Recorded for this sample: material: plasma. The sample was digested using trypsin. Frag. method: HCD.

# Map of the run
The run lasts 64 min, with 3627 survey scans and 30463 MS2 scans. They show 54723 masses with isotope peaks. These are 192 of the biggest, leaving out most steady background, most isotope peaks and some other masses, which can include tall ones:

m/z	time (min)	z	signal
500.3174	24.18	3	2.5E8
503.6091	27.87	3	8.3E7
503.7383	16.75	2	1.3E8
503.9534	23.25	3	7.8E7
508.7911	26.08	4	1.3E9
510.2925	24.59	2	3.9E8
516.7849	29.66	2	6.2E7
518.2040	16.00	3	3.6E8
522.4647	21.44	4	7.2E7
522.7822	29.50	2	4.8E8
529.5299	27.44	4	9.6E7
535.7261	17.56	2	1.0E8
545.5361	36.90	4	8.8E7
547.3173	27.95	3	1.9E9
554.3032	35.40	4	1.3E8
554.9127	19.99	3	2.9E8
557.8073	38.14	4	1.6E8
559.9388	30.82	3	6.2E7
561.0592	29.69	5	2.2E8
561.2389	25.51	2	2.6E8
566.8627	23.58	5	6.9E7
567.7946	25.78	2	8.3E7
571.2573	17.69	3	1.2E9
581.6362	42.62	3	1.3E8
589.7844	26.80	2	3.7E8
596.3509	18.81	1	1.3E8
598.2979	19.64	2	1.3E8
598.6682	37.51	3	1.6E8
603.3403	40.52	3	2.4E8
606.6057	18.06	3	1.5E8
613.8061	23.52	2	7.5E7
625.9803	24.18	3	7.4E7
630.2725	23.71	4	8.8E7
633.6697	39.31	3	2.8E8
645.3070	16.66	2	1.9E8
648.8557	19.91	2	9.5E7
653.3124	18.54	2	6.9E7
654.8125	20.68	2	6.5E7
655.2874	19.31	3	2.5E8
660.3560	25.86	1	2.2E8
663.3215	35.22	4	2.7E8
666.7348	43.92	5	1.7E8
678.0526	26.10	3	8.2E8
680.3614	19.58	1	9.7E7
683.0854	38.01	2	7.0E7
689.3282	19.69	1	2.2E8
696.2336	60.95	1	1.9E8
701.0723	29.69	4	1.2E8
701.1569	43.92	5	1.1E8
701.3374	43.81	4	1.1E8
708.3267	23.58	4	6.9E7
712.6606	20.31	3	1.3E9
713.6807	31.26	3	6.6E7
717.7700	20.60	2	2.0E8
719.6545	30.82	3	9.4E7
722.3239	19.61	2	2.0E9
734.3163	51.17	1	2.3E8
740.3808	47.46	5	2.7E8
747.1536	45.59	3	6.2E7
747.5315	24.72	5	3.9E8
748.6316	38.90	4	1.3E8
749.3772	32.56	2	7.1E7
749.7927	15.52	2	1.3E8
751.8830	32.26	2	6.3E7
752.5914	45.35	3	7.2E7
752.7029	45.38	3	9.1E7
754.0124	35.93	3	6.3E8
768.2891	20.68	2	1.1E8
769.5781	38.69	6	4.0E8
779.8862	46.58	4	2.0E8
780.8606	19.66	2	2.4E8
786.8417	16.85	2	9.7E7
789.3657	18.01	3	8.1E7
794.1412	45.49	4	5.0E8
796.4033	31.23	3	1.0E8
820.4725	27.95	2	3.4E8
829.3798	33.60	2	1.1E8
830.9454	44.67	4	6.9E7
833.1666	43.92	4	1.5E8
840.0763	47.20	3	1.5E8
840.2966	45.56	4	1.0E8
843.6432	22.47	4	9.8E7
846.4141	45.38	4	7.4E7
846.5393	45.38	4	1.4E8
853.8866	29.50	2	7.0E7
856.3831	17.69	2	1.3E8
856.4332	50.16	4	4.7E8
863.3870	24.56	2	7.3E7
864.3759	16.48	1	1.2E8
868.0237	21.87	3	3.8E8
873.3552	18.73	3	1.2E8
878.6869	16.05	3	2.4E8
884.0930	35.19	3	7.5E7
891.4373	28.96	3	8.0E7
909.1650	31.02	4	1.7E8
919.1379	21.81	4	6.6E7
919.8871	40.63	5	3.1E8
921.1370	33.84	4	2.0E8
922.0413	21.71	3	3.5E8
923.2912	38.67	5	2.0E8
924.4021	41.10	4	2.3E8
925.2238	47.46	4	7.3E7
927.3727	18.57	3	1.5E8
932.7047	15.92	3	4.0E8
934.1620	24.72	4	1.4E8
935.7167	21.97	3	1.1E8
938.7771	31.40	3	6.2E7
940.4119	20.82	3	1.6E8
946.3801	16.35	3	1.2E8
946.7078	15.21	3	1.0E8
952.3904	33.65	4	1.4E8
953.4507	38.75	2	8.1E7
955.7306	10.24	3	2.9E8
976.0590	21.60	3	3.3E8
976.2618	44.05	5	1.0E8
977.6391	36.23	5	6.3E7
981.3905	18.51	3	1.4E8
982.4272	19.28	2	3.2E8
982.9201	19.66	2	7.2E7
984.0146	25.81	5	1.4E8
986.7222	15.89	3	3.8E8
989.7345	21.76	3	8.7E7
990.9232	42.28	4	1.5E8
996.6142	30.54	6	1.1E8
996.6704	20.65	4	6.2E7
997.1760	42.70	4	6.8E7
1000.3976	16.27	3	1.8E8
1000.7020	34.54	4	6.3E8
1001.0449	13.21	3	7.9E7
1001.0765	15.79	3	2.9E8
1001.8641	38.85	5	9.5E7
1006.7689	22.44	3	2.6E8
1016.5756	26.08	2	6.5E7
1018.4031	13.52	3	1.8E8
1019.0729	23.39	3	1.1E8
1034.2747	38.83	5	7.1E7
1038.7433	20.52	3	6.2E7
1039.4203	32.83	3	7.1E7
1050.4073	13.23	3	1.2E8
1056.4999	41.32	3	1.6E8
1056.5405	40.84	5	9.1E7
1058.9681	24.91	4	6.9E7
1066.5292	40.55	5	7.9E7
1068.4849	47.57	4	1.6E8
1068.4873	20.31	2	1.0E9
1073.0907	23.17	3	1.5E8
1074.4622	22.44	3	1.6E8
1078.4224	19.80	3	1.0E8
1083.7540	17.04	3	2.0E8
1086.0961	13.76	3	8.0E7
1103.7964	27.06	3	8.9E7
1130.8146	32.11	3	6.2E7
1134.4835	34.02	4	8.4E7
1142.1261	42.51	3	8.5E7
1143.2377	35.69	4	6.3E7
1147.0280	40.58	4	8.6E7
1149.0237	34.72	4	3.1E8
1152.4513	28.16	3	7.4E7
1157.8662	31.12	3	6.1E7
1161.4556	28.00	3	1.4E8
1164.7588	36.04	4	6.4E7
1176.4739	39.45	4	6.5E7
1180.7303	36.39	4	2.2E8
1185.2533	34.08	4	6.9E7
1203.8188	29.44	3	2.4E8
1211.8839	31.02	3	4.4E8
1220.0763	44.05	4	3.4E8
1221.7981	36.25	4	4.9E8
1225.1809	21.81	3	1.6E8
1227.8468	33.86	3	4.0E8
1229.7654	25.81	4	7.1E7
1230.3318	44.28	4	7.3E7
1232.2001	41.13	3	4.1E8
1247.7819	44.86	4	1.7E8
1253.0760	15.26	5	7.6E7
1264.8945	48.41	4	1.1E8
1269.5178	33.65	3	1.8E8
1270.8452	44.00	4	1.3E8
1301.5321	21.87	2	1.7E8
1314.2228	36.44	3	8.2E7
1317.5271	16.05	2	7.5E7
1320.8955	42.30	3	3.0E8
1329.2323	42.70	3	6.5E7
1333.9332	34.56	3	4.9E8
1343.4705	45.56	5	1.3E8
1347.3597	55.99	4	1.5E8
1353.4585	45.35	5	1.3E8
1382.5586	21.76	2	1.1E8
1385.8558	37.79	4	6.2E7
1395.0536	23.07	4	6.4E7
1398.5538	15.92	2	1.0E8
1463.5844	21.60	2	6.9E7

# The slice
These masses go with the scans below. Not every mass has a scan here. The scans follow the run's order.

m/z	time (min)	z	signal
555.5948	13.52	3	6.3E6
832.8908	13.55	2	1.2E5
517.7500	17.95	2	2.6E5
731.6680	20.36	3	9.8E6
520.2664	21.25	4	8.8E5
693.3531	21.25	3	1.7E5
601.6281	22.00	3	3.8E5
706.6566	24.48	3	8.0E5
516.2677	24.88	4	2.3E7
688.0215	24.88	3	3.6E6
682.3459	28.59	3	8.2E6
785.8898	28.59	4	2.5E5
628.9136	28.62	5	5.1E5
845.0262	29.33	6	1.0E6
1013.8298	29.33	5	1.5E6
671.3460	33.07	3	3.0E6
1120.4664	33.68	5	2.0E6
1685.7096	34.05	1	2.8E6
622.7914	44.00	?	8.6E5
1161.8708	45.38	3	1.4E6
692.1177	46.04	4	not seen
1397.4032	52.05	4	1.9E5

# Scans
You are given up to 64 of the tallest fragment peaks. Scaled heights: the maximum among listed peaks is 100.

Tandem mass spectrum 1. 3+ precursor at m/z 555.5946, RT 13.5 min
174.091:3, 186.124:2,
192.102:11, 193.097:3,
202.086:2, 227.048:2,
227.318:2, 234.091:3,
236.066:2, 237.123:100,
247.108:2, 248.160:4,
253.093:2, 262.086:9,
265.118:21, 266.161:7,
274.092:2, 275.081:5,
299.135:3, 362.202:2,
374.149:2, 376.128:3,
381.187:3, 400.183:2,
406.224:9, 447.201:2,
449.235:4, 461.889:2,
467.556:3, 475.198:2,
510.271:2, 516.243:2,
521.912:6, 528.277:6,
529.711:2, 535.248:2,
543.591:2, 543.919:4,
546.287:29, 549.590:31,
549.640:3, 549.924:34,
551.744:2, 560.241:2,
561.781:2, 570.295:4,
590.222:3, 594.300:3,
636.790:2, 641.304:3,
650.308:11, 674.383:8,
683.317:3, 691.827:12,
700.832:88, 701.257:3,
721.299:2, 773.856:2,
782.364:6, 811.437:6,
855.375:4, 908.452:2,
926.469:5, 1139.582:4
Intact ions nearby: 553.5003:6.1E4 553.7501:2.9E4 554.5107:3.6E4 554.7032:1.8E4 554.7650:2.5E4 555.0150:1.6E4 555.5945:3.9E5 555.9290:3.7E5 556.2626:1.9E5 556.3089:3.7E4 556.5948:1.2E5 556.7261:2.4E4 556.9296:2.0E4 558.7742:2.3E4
What each peak is:
234.091	int TC(+57.02)-CO
237.123	a2
247.108	b2-H2O
248.160	y2
253.093	int DH
262.086	int TC(+57.02)
265.118	b2
266.161	int HK
275.081	int C(+57.02)N
299.135	int PSN
362.202	y3
374.149	int C(+57.02)NV
376.128	int TC(+57.02)N
381.187	int DHK
400.183	int PSNT
406.224	y7^2
449.235	y4
467.556	y12^3
475.198	int TC(+57.02)NV
521.912	y13^3
528.277	y5-H2O
546.287	y5
549.590	parent-H2O^3
549.924	parent-NH3^3
561.781	y10-NH3^2
570.295	y10^2
641.304	y11-H2O^2
650.308	y11^2
674.383	y6
691.827	y12-H2O^2
700.832	y12^2
721.299	b6-H2O
773.856	y13-NH3^2
782.364	y13^2
811.437	y7
908.452	y8-H2O
926.469	y8
1139.582	y10
Possible identities:
  TYTC(+57.02)NVDHKPSNTK (very high)

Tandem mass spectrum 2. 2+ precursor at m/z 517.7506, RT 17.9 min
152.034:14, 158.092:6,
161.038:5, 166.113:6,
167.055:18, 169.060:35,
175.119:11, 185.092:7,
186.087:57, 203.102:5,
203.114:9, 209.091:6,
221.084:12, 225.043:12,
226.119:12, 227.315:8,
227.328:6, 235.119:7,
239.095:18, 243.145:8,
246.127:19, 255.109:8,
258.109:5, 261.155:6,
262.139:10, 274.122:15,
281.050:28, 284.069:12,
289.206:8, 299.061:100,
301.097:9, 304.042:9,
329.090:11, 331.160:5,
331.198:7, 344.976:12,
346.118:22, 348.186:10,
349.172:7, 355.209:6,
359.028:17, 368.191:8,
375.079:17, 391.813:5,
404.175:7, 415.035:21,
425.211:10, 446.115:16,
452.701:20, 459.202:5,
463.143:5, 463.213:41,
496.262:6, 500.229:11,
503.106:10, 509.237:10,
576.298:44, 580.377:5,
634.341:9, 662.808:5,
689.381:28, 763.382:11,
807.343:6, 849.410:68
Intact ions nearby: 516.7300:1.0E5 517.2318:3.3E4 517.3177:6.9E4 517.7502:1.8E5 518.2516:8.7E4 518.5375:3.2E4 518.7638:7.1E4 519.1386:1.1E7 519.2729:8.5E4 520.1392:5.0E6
What each peak is:
158.092	a2
169.060	b2-NH3
186.087	b2
243.145	y2-H2O
261.155	y2
329.090	b3-NH3
331.160	y3-NH3
346.118	b3
348.186	y3
425.211	y7^2
459.202	b4
463.213	y4
509.237	parent-NH3^2
576.298	y5
689.381	y6
849.410	y7
Possible identities:
  GQC(+57.02)IIN(+0.98)SNK (moderate)
  GQC(+57.02)IINSN(+0.98)K (very low)
The site of the modification is ambiguous.

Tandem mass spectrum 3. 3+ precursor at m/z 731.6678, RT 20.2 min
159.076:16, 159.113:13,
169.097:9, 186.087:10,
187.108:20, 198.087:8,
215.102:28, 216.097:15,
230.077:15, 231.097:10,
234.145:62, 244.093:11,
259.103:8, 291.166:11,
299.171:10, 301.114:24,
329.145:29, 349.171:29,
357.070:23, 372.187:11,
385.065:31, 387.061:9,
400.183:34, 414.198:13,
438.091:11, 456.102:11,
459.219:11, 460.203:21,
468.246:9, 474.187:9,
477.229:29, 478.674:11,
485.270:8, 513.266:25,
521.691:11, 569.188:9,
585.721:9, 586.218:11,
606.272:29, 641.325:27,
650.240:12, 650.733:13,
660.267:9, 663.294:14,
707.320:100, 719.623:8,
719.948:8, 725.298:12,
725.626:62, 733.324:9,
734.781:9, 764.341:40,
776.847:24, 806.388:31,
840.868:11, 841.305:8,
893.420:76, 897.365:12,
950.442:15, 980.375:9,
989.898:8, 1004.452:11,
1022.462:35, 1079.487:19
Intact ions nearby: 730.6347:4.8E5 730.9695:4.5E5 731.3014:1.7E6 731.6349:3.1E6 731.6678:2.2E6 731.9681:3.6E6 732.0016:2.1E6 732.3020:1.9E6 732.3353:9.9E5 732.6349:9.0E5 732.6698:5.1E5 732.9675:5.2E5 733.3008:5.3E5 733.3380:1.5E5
What each peak is: no ion series assigned
Possible identities: unidentified

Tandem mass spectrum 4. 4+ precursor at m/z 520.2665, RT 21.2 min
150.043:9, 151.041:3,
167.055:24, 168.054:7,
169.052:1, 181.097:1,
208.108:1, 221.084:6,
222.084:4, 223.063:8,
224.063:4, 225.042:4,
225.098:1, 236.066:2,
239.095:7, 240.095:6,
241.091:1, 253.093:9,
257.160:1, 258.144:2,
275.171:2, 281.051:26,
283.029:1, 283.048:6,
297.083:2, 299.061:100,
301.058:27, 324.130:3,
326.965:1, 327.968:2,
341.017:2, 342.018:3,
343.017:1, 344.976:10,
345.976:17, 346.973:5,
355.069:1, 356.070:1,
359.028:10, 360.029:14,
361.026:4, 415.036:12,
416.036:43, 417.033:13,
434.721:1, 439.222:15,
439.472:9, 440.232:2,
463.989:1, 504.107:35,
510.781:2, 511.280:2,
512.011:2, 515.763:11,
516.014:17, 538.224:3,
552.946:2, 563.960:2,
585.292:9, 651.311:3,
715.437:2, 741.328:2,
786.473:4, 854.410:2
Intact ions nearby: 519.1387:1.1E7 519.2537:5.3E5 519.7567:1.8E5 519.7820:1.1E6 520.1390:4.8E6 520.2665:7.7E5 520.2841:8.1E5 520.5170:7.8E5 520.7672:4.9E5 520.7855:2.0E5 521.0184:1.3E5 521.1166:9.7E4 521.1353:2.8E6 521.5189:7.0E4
What each peak is:
208.108	b2-H2O
439.222	y16^4
439.472	y16^4 13C
440.232	y4
463.989	y17^4
515.763	parent-H2O^4
516.014	parent-NH3^4
552.946	y15^3
585.292	y16^3
741.328	y7
854.410	y8
Possible identities:
  QPVPGQQM(+15.99)TLKIEGDHGAR (high)
Further peaks fit a co-eluting peptide: DHAVDLIQK (2+), giving b2 253.093, y2 275.171, b3 324.130, b5 538.224, b6 651.311, y6 715.437, y7 786.473

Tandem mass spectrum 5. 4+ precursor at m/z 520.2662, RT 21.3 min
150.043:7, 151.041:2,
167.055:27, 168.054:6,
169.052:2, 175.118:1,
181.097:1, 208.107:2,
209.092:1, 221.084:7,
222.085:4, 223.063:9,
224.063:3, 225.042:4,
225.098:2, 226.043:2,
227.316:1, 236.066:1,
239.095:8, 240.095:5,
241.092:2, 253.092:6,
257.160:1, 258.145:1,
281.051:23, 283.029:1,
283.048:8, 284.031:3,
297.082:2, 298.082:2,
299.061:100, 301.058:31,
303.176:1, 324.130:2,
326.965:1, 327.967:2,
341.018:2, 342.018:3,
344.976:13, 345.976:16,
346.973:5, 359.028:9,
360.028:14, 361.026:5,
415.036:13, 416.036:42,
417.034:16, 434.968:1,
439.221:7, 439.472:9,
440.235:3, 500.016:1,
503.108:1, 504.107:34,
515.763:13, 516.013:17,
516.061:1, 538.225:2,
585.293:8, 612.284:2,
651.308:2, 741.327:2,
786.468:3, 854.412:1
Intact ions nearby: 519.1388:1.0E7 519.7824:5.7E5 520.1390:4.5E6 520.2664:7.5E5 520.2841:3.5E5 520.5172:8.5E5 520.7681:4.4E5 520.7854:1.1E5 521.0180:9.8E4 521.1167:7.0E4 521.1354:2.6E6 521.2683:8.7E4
Same precursor as scan 4 and at about the same time. Recurring here: that scan's y4, y7, y8, y16^3 and y16^4.
What each peak is:
175.118	y1
208.107	b2-H2O
209.092	b2-NH3
303.176	y3
439.221	y16^4
439.472	y16^4 13C
440.235	y4
515.763	parent-H2O^4
516.013	parent-NH3^4
585.293	y16^3
612.284	y6
741.327	y7
854.412	y8
Possible identities:
  QPVPGQQM(+15.99)TLKIEGDHGAR (high)
Further peaks fit a co-eluting peptide: DHAVDLIQK (2+), giving b2 253.092, b3 324.130, b5 538.225, b6 651.308, y7 786.468

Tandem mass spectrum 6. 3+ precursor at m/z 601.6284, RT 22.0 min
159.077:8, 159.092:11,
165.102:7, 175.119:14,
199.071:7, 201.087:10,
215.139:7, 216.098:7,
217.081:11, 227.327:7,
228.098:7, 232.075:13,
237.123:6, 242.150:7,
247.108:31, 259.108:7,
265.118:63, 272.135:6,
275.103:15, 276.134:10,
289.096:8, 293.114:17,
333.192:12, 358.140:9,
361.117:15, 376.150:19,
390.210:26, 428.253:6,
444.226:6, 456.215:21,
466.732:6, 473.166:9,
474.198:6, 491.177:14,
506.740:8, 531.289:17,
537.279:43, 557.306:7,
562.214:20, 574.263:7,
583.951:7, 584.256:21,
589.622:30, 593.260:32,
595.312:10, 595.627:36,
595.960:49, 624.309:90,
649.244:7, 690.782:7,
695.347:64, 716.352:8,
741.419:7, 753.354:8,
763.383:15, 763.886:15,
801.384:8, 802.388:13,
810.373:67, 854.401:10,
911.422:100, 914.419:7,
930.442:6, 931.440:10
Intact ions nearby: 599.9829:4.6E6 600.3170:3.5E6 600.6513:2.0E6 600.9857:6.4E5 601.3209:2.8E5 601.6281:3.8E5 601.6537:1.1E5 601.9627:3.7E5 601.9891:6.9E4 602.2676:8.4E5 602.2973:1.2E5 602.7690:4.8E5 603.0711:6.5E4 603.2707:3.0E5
What each peak is:
159.092	W immonium
216.098	int ASG
259.108	b2-NH3
276.134	b2
333.192	y2
444.226	y3-H2O
456.215	y7^2
506.740	y8^2
595.627	parent-H2O^3
595.960	parent-H2O^3 13C
753.354	y5
854.401	y6
911.422	y7
Possible identities:
  FQKAASGTTGTYQEWK (high)
Further peaks fit a co-eluting peptide: EYTDASFTNR (2+), giving y1 175.119, b2 293.114, y3 390.210, y4 537.279, y5 624.309, y6 695.347, y7 810.373

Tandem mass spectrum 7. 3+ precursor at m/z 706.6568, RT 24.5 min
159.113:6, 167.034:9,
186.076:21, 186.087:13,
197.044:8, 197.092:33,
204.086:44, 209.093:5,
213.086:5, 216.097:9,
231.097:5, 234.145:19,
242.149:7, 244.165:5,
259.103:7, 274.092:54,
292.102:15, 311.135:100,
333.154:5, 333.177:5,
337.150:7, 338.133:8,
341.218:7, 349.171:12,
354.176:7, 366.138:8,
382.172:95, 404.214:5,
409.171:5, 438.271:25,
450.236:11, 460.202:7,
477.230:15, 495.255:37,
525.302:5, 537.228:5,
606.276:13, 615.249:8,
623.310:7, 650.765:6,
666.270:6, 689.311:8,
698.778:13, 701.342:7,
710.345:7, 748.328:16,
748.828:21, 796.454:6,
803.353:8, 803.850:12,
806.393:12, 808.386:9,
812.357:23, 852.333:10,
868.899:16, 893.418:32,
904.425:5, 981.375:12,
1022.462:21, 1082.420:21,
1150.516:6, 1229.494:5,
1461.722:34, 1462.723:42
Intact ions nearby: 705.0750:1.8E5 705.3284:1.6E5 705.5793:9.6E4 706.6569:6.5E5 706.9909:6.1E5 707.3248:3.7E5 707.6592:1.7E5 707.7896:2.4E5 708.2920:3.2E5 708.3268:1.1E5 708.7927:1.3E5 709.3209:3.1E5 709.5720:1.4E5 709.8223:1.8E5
What each peak is:
186.087	int NA
197.092	b2
213.086	int TE-H2O
216.097	int QS
231.097	int TE
234.145	y2
242.149	int LQ
259.103	int SGN
311.135	b3
349.171	y3
354.176	a4
382.172	b4
460.202	y4-NH3
477.230	y4
495.255	b5
606.276	y5
623.310	b6
689.311	y6-H2O
710.345	b7
748.328	y14^2
748.828	y14^2 13C
803.353	y15-H2O^2
803.850	y15-NH3^2
806.393	y7
812.357	y15^2
868.899	y16^2
893.418	y8
904.425	y17^2
1022.462	y9
1150.516	y10
Possible identities:
  VD(-18.01)NALQSGNSQESVTEQDSK (high)

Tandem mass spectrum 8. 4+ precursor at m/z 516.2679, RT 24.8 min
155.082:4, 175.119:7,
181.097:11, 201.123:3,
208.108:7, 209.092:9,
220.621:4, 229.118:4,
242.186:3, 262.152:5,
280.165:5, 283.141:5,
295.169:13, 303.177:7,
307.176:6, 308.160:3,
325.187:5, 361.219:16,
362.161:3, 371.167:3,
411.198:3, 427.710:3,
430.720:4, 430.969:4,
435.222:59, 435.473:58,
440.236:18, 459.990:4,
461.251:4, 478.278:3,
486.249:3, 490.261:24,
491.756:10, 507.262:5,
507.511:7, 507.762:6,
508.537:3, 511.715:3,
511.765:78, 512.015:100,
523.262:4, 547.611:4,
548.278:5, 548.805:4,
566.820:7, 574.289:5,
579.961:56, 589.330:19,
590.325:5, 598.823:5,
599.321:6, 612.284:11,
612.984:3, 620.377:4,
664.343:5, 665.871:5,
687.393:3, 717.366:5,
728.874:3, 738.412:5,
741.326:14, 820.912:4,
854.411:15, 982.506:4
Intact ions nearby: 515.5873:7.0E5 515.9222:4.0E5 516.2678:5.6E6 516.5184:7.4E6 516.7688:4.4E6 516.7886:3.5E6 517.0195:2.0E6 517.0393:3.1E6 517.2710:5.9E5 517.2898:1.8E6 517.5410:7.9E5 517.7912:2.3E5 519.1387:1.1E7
Relative to scan 5, this peptide measures about 15.99 Da lighter. The peaks in common include that scan's y1, y3, y4, y6, y7 and y8. Moved by the same mass, divided by the ion's charge: that scan's y16^3 to 579.961, y16^4 to 435.222.
What each peak is:
155.082	int PG
175.119	y1
208.108	b2-H2O
209.092	b2-NH3
220.621	y4^2
242.186	int LK
283.141	int PGQ
303.177	y3
307.176	b3-H2O
308.160	b3-NH3
325.187	b3
362.161	y7-H2O^2
371.167	y7^2
411.198	int PGQQ
427.710	y8^2
435.222	y16^4
435.473	y16^4 13C
440.236	y4
459.990	y17^4
461.251	b5-H2O
491.756	y9^2
511.765	parent-H2O^4
512.015	parent-NH3^4
547.611	y15^3
579.961	y16^3
598.823	y11^2
599.321	y11^2 13C
612.284	y6
612.984	y17^3
664.343	y12^2
717.366	b7-H2O
741.326	y7
820.912	y15^2
854.411	y8
982.506	y9
Possible identities:
  QPVPGQQMTLKIEGDHGAR (very high)

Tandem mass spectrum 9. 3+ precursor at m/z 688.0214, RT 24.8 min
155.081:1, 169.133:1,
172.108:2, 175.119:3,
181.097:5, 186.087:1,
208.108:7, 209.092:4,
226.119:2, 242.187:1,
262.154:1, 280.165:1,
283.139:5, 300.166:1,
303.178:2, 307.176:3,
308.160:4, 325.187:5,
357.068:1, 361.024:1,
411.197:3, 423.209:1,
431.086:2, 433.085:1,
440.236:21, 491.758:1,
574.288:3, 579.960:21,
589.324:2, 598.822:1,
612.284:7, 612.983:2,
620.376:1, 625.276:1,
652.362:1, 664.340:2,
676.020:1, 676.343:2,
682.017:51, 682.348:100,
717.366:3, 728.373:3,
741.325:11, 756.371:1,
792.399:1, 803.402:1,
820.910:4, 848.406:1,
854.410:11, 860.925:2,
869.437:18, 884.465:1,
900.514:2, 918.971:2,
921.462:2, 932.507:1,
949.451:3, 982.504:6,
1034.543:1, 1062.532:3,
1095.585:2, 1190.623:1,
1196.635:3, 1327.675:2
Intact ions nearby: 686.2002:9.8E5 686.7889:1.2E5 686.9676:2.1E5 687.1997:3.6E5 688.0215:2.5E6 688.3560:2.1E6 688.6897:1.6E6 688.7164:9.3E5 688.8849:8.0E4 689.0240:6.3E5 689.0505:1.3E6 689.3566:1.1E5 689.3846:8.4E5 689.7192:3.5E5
The same neutral mass as scan 8, in a different charge state and at about the same time. Recurring here: that scan's y8, y9, y9^2, y11^2, y12^2, y15^2, y16^3 and y17^3.
What each peak is:
155.081	int PG
175.119	y1
186.087	int GQ
208.108	b2-H2O
209.092	b2-NH3
226.119	b2
242.187	int LK
283.139	int PGQ
303.178	y3
307.176	b3-H2O
308.160	b3-NH3
325.187	b3
411.197	int PGQQ
423.209	y4-NH3
440.236	y4
491.758	y9^2
579.960	y16^3
598.822	y11^2
612.284	y6
612.983	y17^3
652.362	b12-H2O^2
664.340	y12^2
682.017	parent-H2O^3
682.348	parent-NH3^3
717.366	b7-H2O
728.373	y13^2
741.325	y7
792.399	y14^2
803.402	b15-NH3^2
820.910	y15^2
848.406	b8-H2O
854.410	y8
860.925	y16-NH3^2
869.437	y16^2
918.971	y17^2
949.451	b9-H2O
982.504	y9
1062.532	b10-H2O
1095.585	y10
1190.623	b11-H2O
1196.635	y11
1327.675	y12
Possible identities:
  QPVPGQQMTLKIEGDHGAR (very high)

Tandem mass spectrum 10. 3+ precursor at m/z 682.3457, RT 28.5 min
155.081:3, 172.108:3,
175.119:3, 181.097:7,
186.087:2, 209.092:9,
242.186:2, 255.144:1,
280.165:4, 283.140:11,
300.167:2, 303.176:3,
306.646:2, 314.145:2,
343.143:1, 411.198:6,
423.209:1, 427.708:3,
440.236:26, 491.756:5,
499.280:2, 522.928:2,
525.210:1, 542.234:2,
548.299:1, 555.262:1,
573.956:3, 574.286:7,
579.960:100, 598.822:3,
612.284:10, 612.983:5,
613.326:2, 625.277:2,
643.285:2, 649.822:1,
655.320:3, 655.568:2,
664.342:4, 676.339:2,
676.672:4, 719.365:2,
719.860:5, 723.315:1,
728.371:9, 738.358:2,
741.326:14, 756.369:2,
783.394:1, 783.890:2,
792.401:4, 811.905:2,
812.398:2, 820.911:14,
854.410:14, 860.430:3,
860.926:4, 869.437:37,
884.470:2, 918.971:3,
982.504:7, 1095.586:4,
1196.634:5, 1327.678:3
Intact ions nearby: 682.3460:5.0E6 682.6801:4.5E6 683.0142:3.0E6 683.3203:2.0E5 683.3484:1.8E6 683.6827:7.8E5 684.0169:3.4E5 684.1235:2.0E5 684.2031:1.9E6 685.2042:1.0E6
Relative to scan 9, this peptide measures about 17.03 Da lighter. Shared peaks include scan 9's y12^2, y13^2, y14^2, y15^2, y16^2, y16^3, y17^2 and y17^3. Moved by the same mass: scan 9's b2 to 209.092.
What each peak is:
155.081	int PG
175.119	y1
181.097	a2
186.087	int GQ
209.092	b2
242.186	int LK
280.165	a3
283.140	int PGQ
303.176	y3
306.646	y6^2
314.145	int GQQ
411.198	int PGQQ
423.209	y4-NH3
427.708	y8^2
440.236	y4
491.756	y9^2
548.299	y10^2
555.262	y5
579.960	y16^3
598.822	y11^2
612.284	y6
612.983	y17^3
643.285	int PGQQMT
664.342	y12^2
676.339	parent-H2O^3
676.672	parent-NH3^3
719.365	y13-H2O^2
719.860	y13-NH3^2
723.315	y7-H2O
728.371	y13^2
741.326	y7
783.394	y14-H2O^2
783.890	y14-NH3^2
792.401	y14^2
811.905	y15-H2O^2
812.398	y15-NH3^2
820.911	y15^2
854.410	y8
860.430	y16-H2O^2
860.926	y16-NH3^2
869.437	y16^2
918.971	y17^2
982.504	y9
1095.586	y10
1196.634	y11
1327.678	y12
Possible identities:
  (-17.03)-QPVPGQQMTLKIEGDHGAR (very high)

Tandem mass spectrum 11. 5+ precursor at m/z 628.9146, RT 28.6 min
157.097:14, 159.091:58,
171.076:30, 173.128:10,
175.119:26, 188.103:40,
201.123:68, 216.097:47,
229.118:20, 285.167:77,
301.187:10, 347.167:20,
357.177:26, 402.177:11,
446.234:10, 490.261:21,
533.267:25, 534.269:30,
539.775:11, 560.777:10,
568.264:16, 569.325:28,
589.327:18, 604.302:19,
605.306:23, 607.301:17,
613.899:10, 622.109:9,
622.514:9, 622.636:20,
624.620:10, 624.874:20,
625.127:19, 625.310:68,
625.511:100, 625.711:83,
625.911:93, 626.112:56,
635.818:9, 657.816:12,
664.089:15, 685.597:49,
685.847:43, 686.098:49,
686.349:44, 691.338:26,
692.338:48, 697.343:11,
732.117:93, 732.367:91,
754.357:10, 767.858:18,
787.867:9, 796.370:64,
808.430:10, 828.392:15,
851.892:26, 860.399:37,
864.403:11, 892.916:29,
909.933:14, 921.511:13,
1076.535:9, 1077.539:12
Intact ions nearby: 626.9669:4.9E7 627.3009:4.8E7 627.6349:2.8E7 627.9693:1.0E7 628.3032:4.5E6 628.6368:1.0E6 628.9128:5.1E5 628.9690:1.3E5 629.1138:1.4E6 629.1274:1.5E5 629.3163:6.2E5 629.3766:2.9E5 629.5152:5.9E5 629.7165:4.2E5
What each peak is:
159.091	W immonium
175.119	y1
188.103	a2
216.097	b2
285.167	y4^2
402.177	b3
560.777	y9^2
569.325	y4
605.306	b11^2
625.310	parent-H2O^5
625.511	parent-NH3^5
625.711	parent-NH3^5 13C
625.911	parent-NH3^5 13C2
626.112	parent-NH3^5 13C3
657.816	y11^2
767.858	y13^2
796.370	y14^2
851.892	y15-NH3^2
860.399	y15^2
909.933	y16^2
Possible identities:
  NTWSILHTQGALVQGGYGHSSVYDHRTR (high)

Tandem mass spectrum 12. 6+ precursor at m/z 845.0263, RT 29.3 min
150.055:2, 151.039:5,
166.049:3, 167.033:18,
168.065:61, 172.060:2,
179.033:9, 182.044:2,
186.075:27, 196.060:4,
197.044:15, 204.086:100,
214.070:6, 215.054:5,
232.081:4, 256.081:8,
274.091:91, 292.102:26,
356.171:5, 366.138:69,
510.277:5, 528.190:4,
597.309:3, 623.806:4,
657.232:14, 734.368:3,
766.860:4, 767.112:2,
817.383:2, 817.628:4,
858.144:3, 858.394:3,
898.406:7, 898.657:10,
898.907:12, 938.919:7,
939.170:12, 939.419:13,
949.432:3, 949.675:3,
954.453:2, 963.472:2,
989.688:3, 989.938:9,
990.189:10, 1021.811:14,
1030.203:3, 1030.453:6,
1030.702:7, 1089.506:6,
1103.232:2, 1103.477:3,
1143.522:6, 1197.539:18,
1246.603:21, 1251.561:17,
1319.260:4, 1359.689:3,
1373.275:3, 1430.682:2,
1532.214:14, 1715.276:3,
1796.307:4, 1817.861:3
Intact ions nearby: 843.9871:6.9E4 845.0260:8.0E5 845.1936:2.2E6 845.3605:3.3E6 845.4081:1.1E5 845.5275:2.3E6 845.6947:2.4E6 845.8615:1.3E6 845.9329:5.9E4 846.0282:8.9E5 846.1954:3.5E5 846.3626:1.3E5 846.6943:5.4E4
What each peak is:
168.065	oxonium HexNAc-2H2O
186.075	oxonium HexNAc-H2O
204.086	oxonium HexNAc
274.091	oxonium NeuAc-H2O
292.102	oxonium NeuAc
356.171	b3
366.138	oxonium HexHexNAc
510.277	y4
528.190	oxonium Hex2HexNAc
597.309	y5
623.806	y10^2
657.232	oxonium HexHexNAcNeuAc
734.368	y6
817.383	Y2^4
817.628	Y2^4 13C
898.406	Y4^4
898.657	Y4^4 13C
898.907	Y4^4 13C2
938.919	Y5^4
939.170	Y5^4 13C
939.419	Y5^4 13C2
949.432	b16^2
963.472	y8
1021.811	Y1^3
1089.506	Y2^3
1143.522	Y3^3
1197.539	Y4^3
1246.603	y10
1251.561	Y5^3
1359.689	y11
1430.682	Y0^2
1532.214	Y1^2
Possible identities:
  AFHYN(+2204.77)VSSHGC(+57.02)QLLPWTQHSPHTR (high)

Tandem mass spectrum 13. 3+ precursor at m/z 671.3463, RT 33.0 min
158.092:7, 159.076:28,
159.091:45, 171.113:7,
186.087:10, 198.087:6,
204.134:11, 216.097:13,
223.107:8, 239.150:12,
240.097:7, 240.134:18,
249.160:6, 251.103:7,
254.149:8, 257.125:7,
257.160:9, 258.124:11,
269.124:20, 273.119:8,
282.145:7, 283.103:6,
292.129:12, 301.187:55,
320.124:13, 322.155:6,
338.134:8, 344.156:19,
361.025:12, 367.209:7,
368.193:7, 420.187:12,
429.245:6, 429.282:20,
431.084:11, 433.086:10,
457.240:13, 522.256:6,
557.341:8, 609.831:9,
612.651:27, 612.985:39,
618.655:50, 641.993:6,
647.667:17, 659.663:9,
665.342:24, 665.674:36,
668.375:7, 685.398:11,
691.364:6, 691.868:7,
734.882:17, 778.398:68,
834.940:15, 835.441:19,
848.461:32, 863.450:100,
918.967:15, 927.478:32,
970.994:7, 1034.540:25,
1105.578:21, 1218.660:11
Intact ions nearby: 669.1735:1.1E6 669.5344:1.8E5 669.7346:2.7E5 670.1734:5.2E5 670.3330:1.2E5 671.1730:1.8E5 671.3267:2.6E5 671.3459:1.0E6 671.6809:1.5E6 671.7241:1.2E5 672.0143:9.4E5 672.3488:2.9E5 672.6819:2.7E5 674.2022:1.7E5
What each peak is:
158.092	int QG-CO
159.076	b2
159.091	W immonium
171.113	int GI
186.087	int QG
198.087	int SQ-H2O
204.134	y2
216.097	int SQ
223.107	int SY-CO
251.103	int SY
257.125	int QQ
257.160	int QK
258.124	int AW
269.124	b3-H2O
273.119	int SQG
292.129	int YQ
301.187	y3
320.124	int SSY-H2O
338.134	int SSY
344.156	b4
420.187	int YQQ
429.245	a5
429.282	y4
457.240	b5
557.341	y5
609.831	y10^2
618.655	y16^3
647.667	y17^3
665.342	parent-H2O^3
665.674	parent-NH3^3
668.375	y6-NH3
685.398	y6
691.364	y11^2
691.868	y11^2 13C
734.882	y12^2
778.398	y13^2
834.940	y14^2
835.441	y14^2 13C
848.461	y7
863.450	y15^2
918.967	y16-NH3^2
927.478	y16^2
970.994	y17^2
1034.540	y8
1105.578	y9
1218.660	y10
Possible identities:
  ASQGISSYLAWYQQKPGK (very high)

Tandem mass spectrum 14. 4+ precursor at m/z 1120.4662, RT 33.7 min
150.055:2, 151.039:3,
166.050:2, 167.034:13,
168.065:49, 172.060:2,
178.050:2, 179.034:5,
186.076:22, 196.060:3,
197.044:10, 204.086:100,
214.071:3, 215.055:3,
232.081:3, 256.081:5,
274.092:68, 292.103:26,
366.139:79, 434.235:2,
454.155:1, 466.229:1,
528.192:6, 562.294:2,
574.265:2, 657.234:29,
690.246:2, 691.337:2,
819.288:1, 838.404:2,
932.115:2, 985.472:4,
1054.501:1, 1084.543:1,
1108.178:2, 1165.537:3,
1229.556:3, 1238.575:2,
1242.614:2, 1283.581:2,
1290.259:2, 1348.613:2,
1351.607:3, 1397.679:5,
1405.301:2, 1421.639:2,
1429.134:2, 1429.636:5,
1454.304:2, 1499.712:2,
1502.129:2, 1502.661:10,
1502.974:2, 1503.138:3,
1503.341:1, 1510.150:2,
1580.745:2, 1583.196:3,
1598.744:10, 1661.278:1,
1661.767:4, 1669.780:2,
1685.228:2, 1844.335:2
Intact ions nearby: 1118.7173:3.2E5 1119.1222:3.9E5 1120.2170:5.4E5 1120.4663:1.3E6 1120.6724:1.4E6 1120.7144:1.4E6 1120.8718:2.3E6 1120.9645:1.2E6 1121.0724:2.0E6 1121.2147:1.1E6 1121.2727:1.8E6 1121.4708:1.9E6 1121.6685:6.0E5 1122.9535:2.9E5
What each peak is:
168.065	oxonium HexNAc-2H2O
186.076	oxonium HexNAc-H2O
204.086	oxonium HexNAc
274.092	oxonium NeuAc-H2O
292.103	oxonium NeuAc
366.139	oxonium HexHexNAc
434.235	y4
528.192	oxonium Hex2HexNAc
562.294	y5
657.234	oxonium HexHexNAcNeuAc
691.337	y6
838.404	y7
985.472	y8
1084.543	y9
1165.537	Y1^2
1238.575	Y1+Fuc^2
1242.614	y11
1429.134	Y4^2
1429.636	Y4^2 13C
1510.150	Y5^2
1580.745	y15-H2O
1598.744	y15
1669.780	y16
Possible identities:
  EN(+2350.83)LTAPGSDSAVFFEQGTTR via the M+1 peak (high)

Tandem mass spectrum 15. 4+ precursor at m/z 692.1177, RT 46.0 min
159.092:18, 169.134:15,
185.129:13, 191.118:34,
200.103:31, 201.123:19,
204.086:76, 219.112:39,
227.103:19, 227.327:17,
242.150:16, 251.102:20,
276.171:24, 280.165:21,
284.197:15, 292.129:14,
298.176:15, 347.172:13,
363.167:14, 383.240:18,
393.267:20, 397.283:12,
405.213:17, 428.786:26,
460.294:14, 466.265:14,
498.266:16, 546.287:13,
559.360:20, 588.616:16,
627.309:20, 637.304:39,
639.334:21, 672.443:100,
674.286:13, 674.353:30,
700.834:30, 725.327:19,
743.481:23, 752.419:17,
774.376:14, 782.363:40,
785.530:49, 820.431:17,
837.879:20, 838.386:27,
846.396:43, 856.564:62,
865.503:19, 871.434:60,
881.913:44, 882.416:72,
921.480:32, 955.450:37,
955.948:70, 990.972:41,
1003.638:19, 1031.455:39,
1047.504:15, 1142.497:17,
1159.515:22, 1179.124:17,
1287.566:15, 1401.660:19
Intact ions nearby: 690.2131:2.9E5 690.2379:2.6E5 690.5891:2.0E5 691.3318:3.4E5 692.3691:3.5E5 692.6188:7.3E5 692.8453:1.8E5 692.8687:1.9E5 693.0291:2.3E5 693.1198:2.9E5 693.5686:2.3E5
What each peak is:
185.129	int AL
191.118	int AF-CO
200.103	int AQ
219.112	int AF
242.150	int LQ
276.171	b2
284.197	int ALV
292.129	int QY
347.172	int FAQ
363.167	int AQY
383.240	y3
393.267	b7^2
397.283	int ALVL
405.213	int QYL
428.786	b8^2
460.294	b4
498.266	y4
559.360	b5
627.309	y5
637.304	y15^3
672.443	b6
700.834	y11^2
725.327	int PFEDHV
774.376	y6
782.363	y12^2
785.530	b7
837.879	y13-NH3^2
838.386	y13-NH3^2 13C
846.396	y13^2
856.564	b8
871.434	y7
881.913	y14^2
882.416	y14^2 13C
955.450	y15^2
955.948	y15^2 13C
990.972	y16^2
1003.638	b9
1031.455	y8
1047.504	y17^2
1142.497	y9-NH3
1159.515	y9
1287.566	y10
Possible identities:
  FKALVLIAFAQYLQQC(+57.02)PFEDHVK (very high)

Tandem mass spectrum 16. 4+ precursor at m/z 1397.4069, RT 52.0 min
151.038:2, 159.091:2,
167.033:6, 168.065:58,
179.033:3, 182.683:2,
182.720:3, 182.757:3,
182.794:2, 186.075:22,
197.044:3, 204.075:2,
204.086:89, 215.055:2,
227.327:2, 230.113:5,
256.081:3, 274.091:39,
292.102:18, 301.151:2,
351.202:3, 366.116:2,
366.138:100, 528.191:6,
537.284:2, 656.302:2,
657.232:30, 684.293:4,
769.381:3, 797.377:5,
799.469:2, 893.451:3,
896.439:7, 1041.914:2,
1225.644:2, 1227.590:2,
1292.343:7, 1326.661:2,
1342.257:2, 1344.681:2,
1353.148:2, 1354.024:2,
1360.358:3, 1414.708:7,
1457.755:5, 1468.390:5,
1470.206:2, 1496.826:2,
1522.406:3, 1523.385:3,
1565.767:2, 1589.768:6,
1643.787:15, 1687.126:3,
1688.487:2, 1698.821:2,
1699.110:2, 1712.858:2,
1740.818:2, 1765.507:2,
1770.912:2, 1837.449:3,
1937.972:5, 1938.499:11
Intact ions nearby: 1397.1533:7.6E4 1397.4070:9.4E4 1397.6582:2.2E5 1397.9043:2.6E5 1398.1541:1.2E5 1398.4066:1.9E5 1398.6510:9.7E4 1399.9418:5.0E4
What each peak is: no ion series assigned
Possible identities: unknown

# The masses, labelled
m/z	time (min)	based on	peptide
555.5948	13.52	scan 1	TYTC(+57.02)NVDHKPSNTK
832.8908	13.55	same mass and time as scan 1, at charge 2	TYTC(+57.02)NVDHKPSNTK
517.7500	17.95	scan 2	GQC(+57.02)IIN(+0.98)SNK (site uncertain)
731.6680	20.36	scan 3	no label
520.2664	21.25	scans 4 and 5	QPVPGQQM(+15.99)TLKIEGDHGAR
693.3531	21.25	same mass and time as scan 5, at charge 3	QPVPGQQM(+15.99)TLKIEGDHGAR
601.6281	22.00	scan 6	FQKAASGTTGTYQEWK
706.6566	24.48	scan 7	VD(-18.01)NALQSGNSQESVTEQDSK
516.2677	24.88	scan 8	QPVPGQQMTLKIEGDHGAR
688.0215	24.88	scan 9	QPVPGQQMTLKIEGDHGAR
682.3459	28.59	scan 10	(-17.03)-QPVPGQQMTLKIEGDHGAR
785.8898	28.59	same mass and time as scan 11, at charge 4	NTWSILHTQGALVQGGYGHSSVYDHRTR
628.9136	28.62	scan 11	NTWSILHTQGALVQGGYGHSSVYDHRTR
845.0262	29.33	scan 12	AFHYN(+2204.77)VSSHGC(+57.02)QLLPWTQHSPHTR
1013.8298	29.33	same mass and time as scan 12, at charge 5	AFHYN(+2204.77)VSSHGC(+57.02)QLLPWTQHSPHTR
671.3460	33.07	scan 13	ASQGISSYLAWYQQKPGK
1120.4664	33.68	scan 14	EN(+2350.83)LTAPGSDSAVFFEQGTTR via the M+1 peak
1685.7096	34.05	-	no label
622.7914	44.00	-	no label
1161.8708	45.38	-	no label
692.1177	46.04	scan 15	FKALVLIAFAQYLQQC(+57.02)PFEDHVK
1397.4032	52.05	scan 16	no label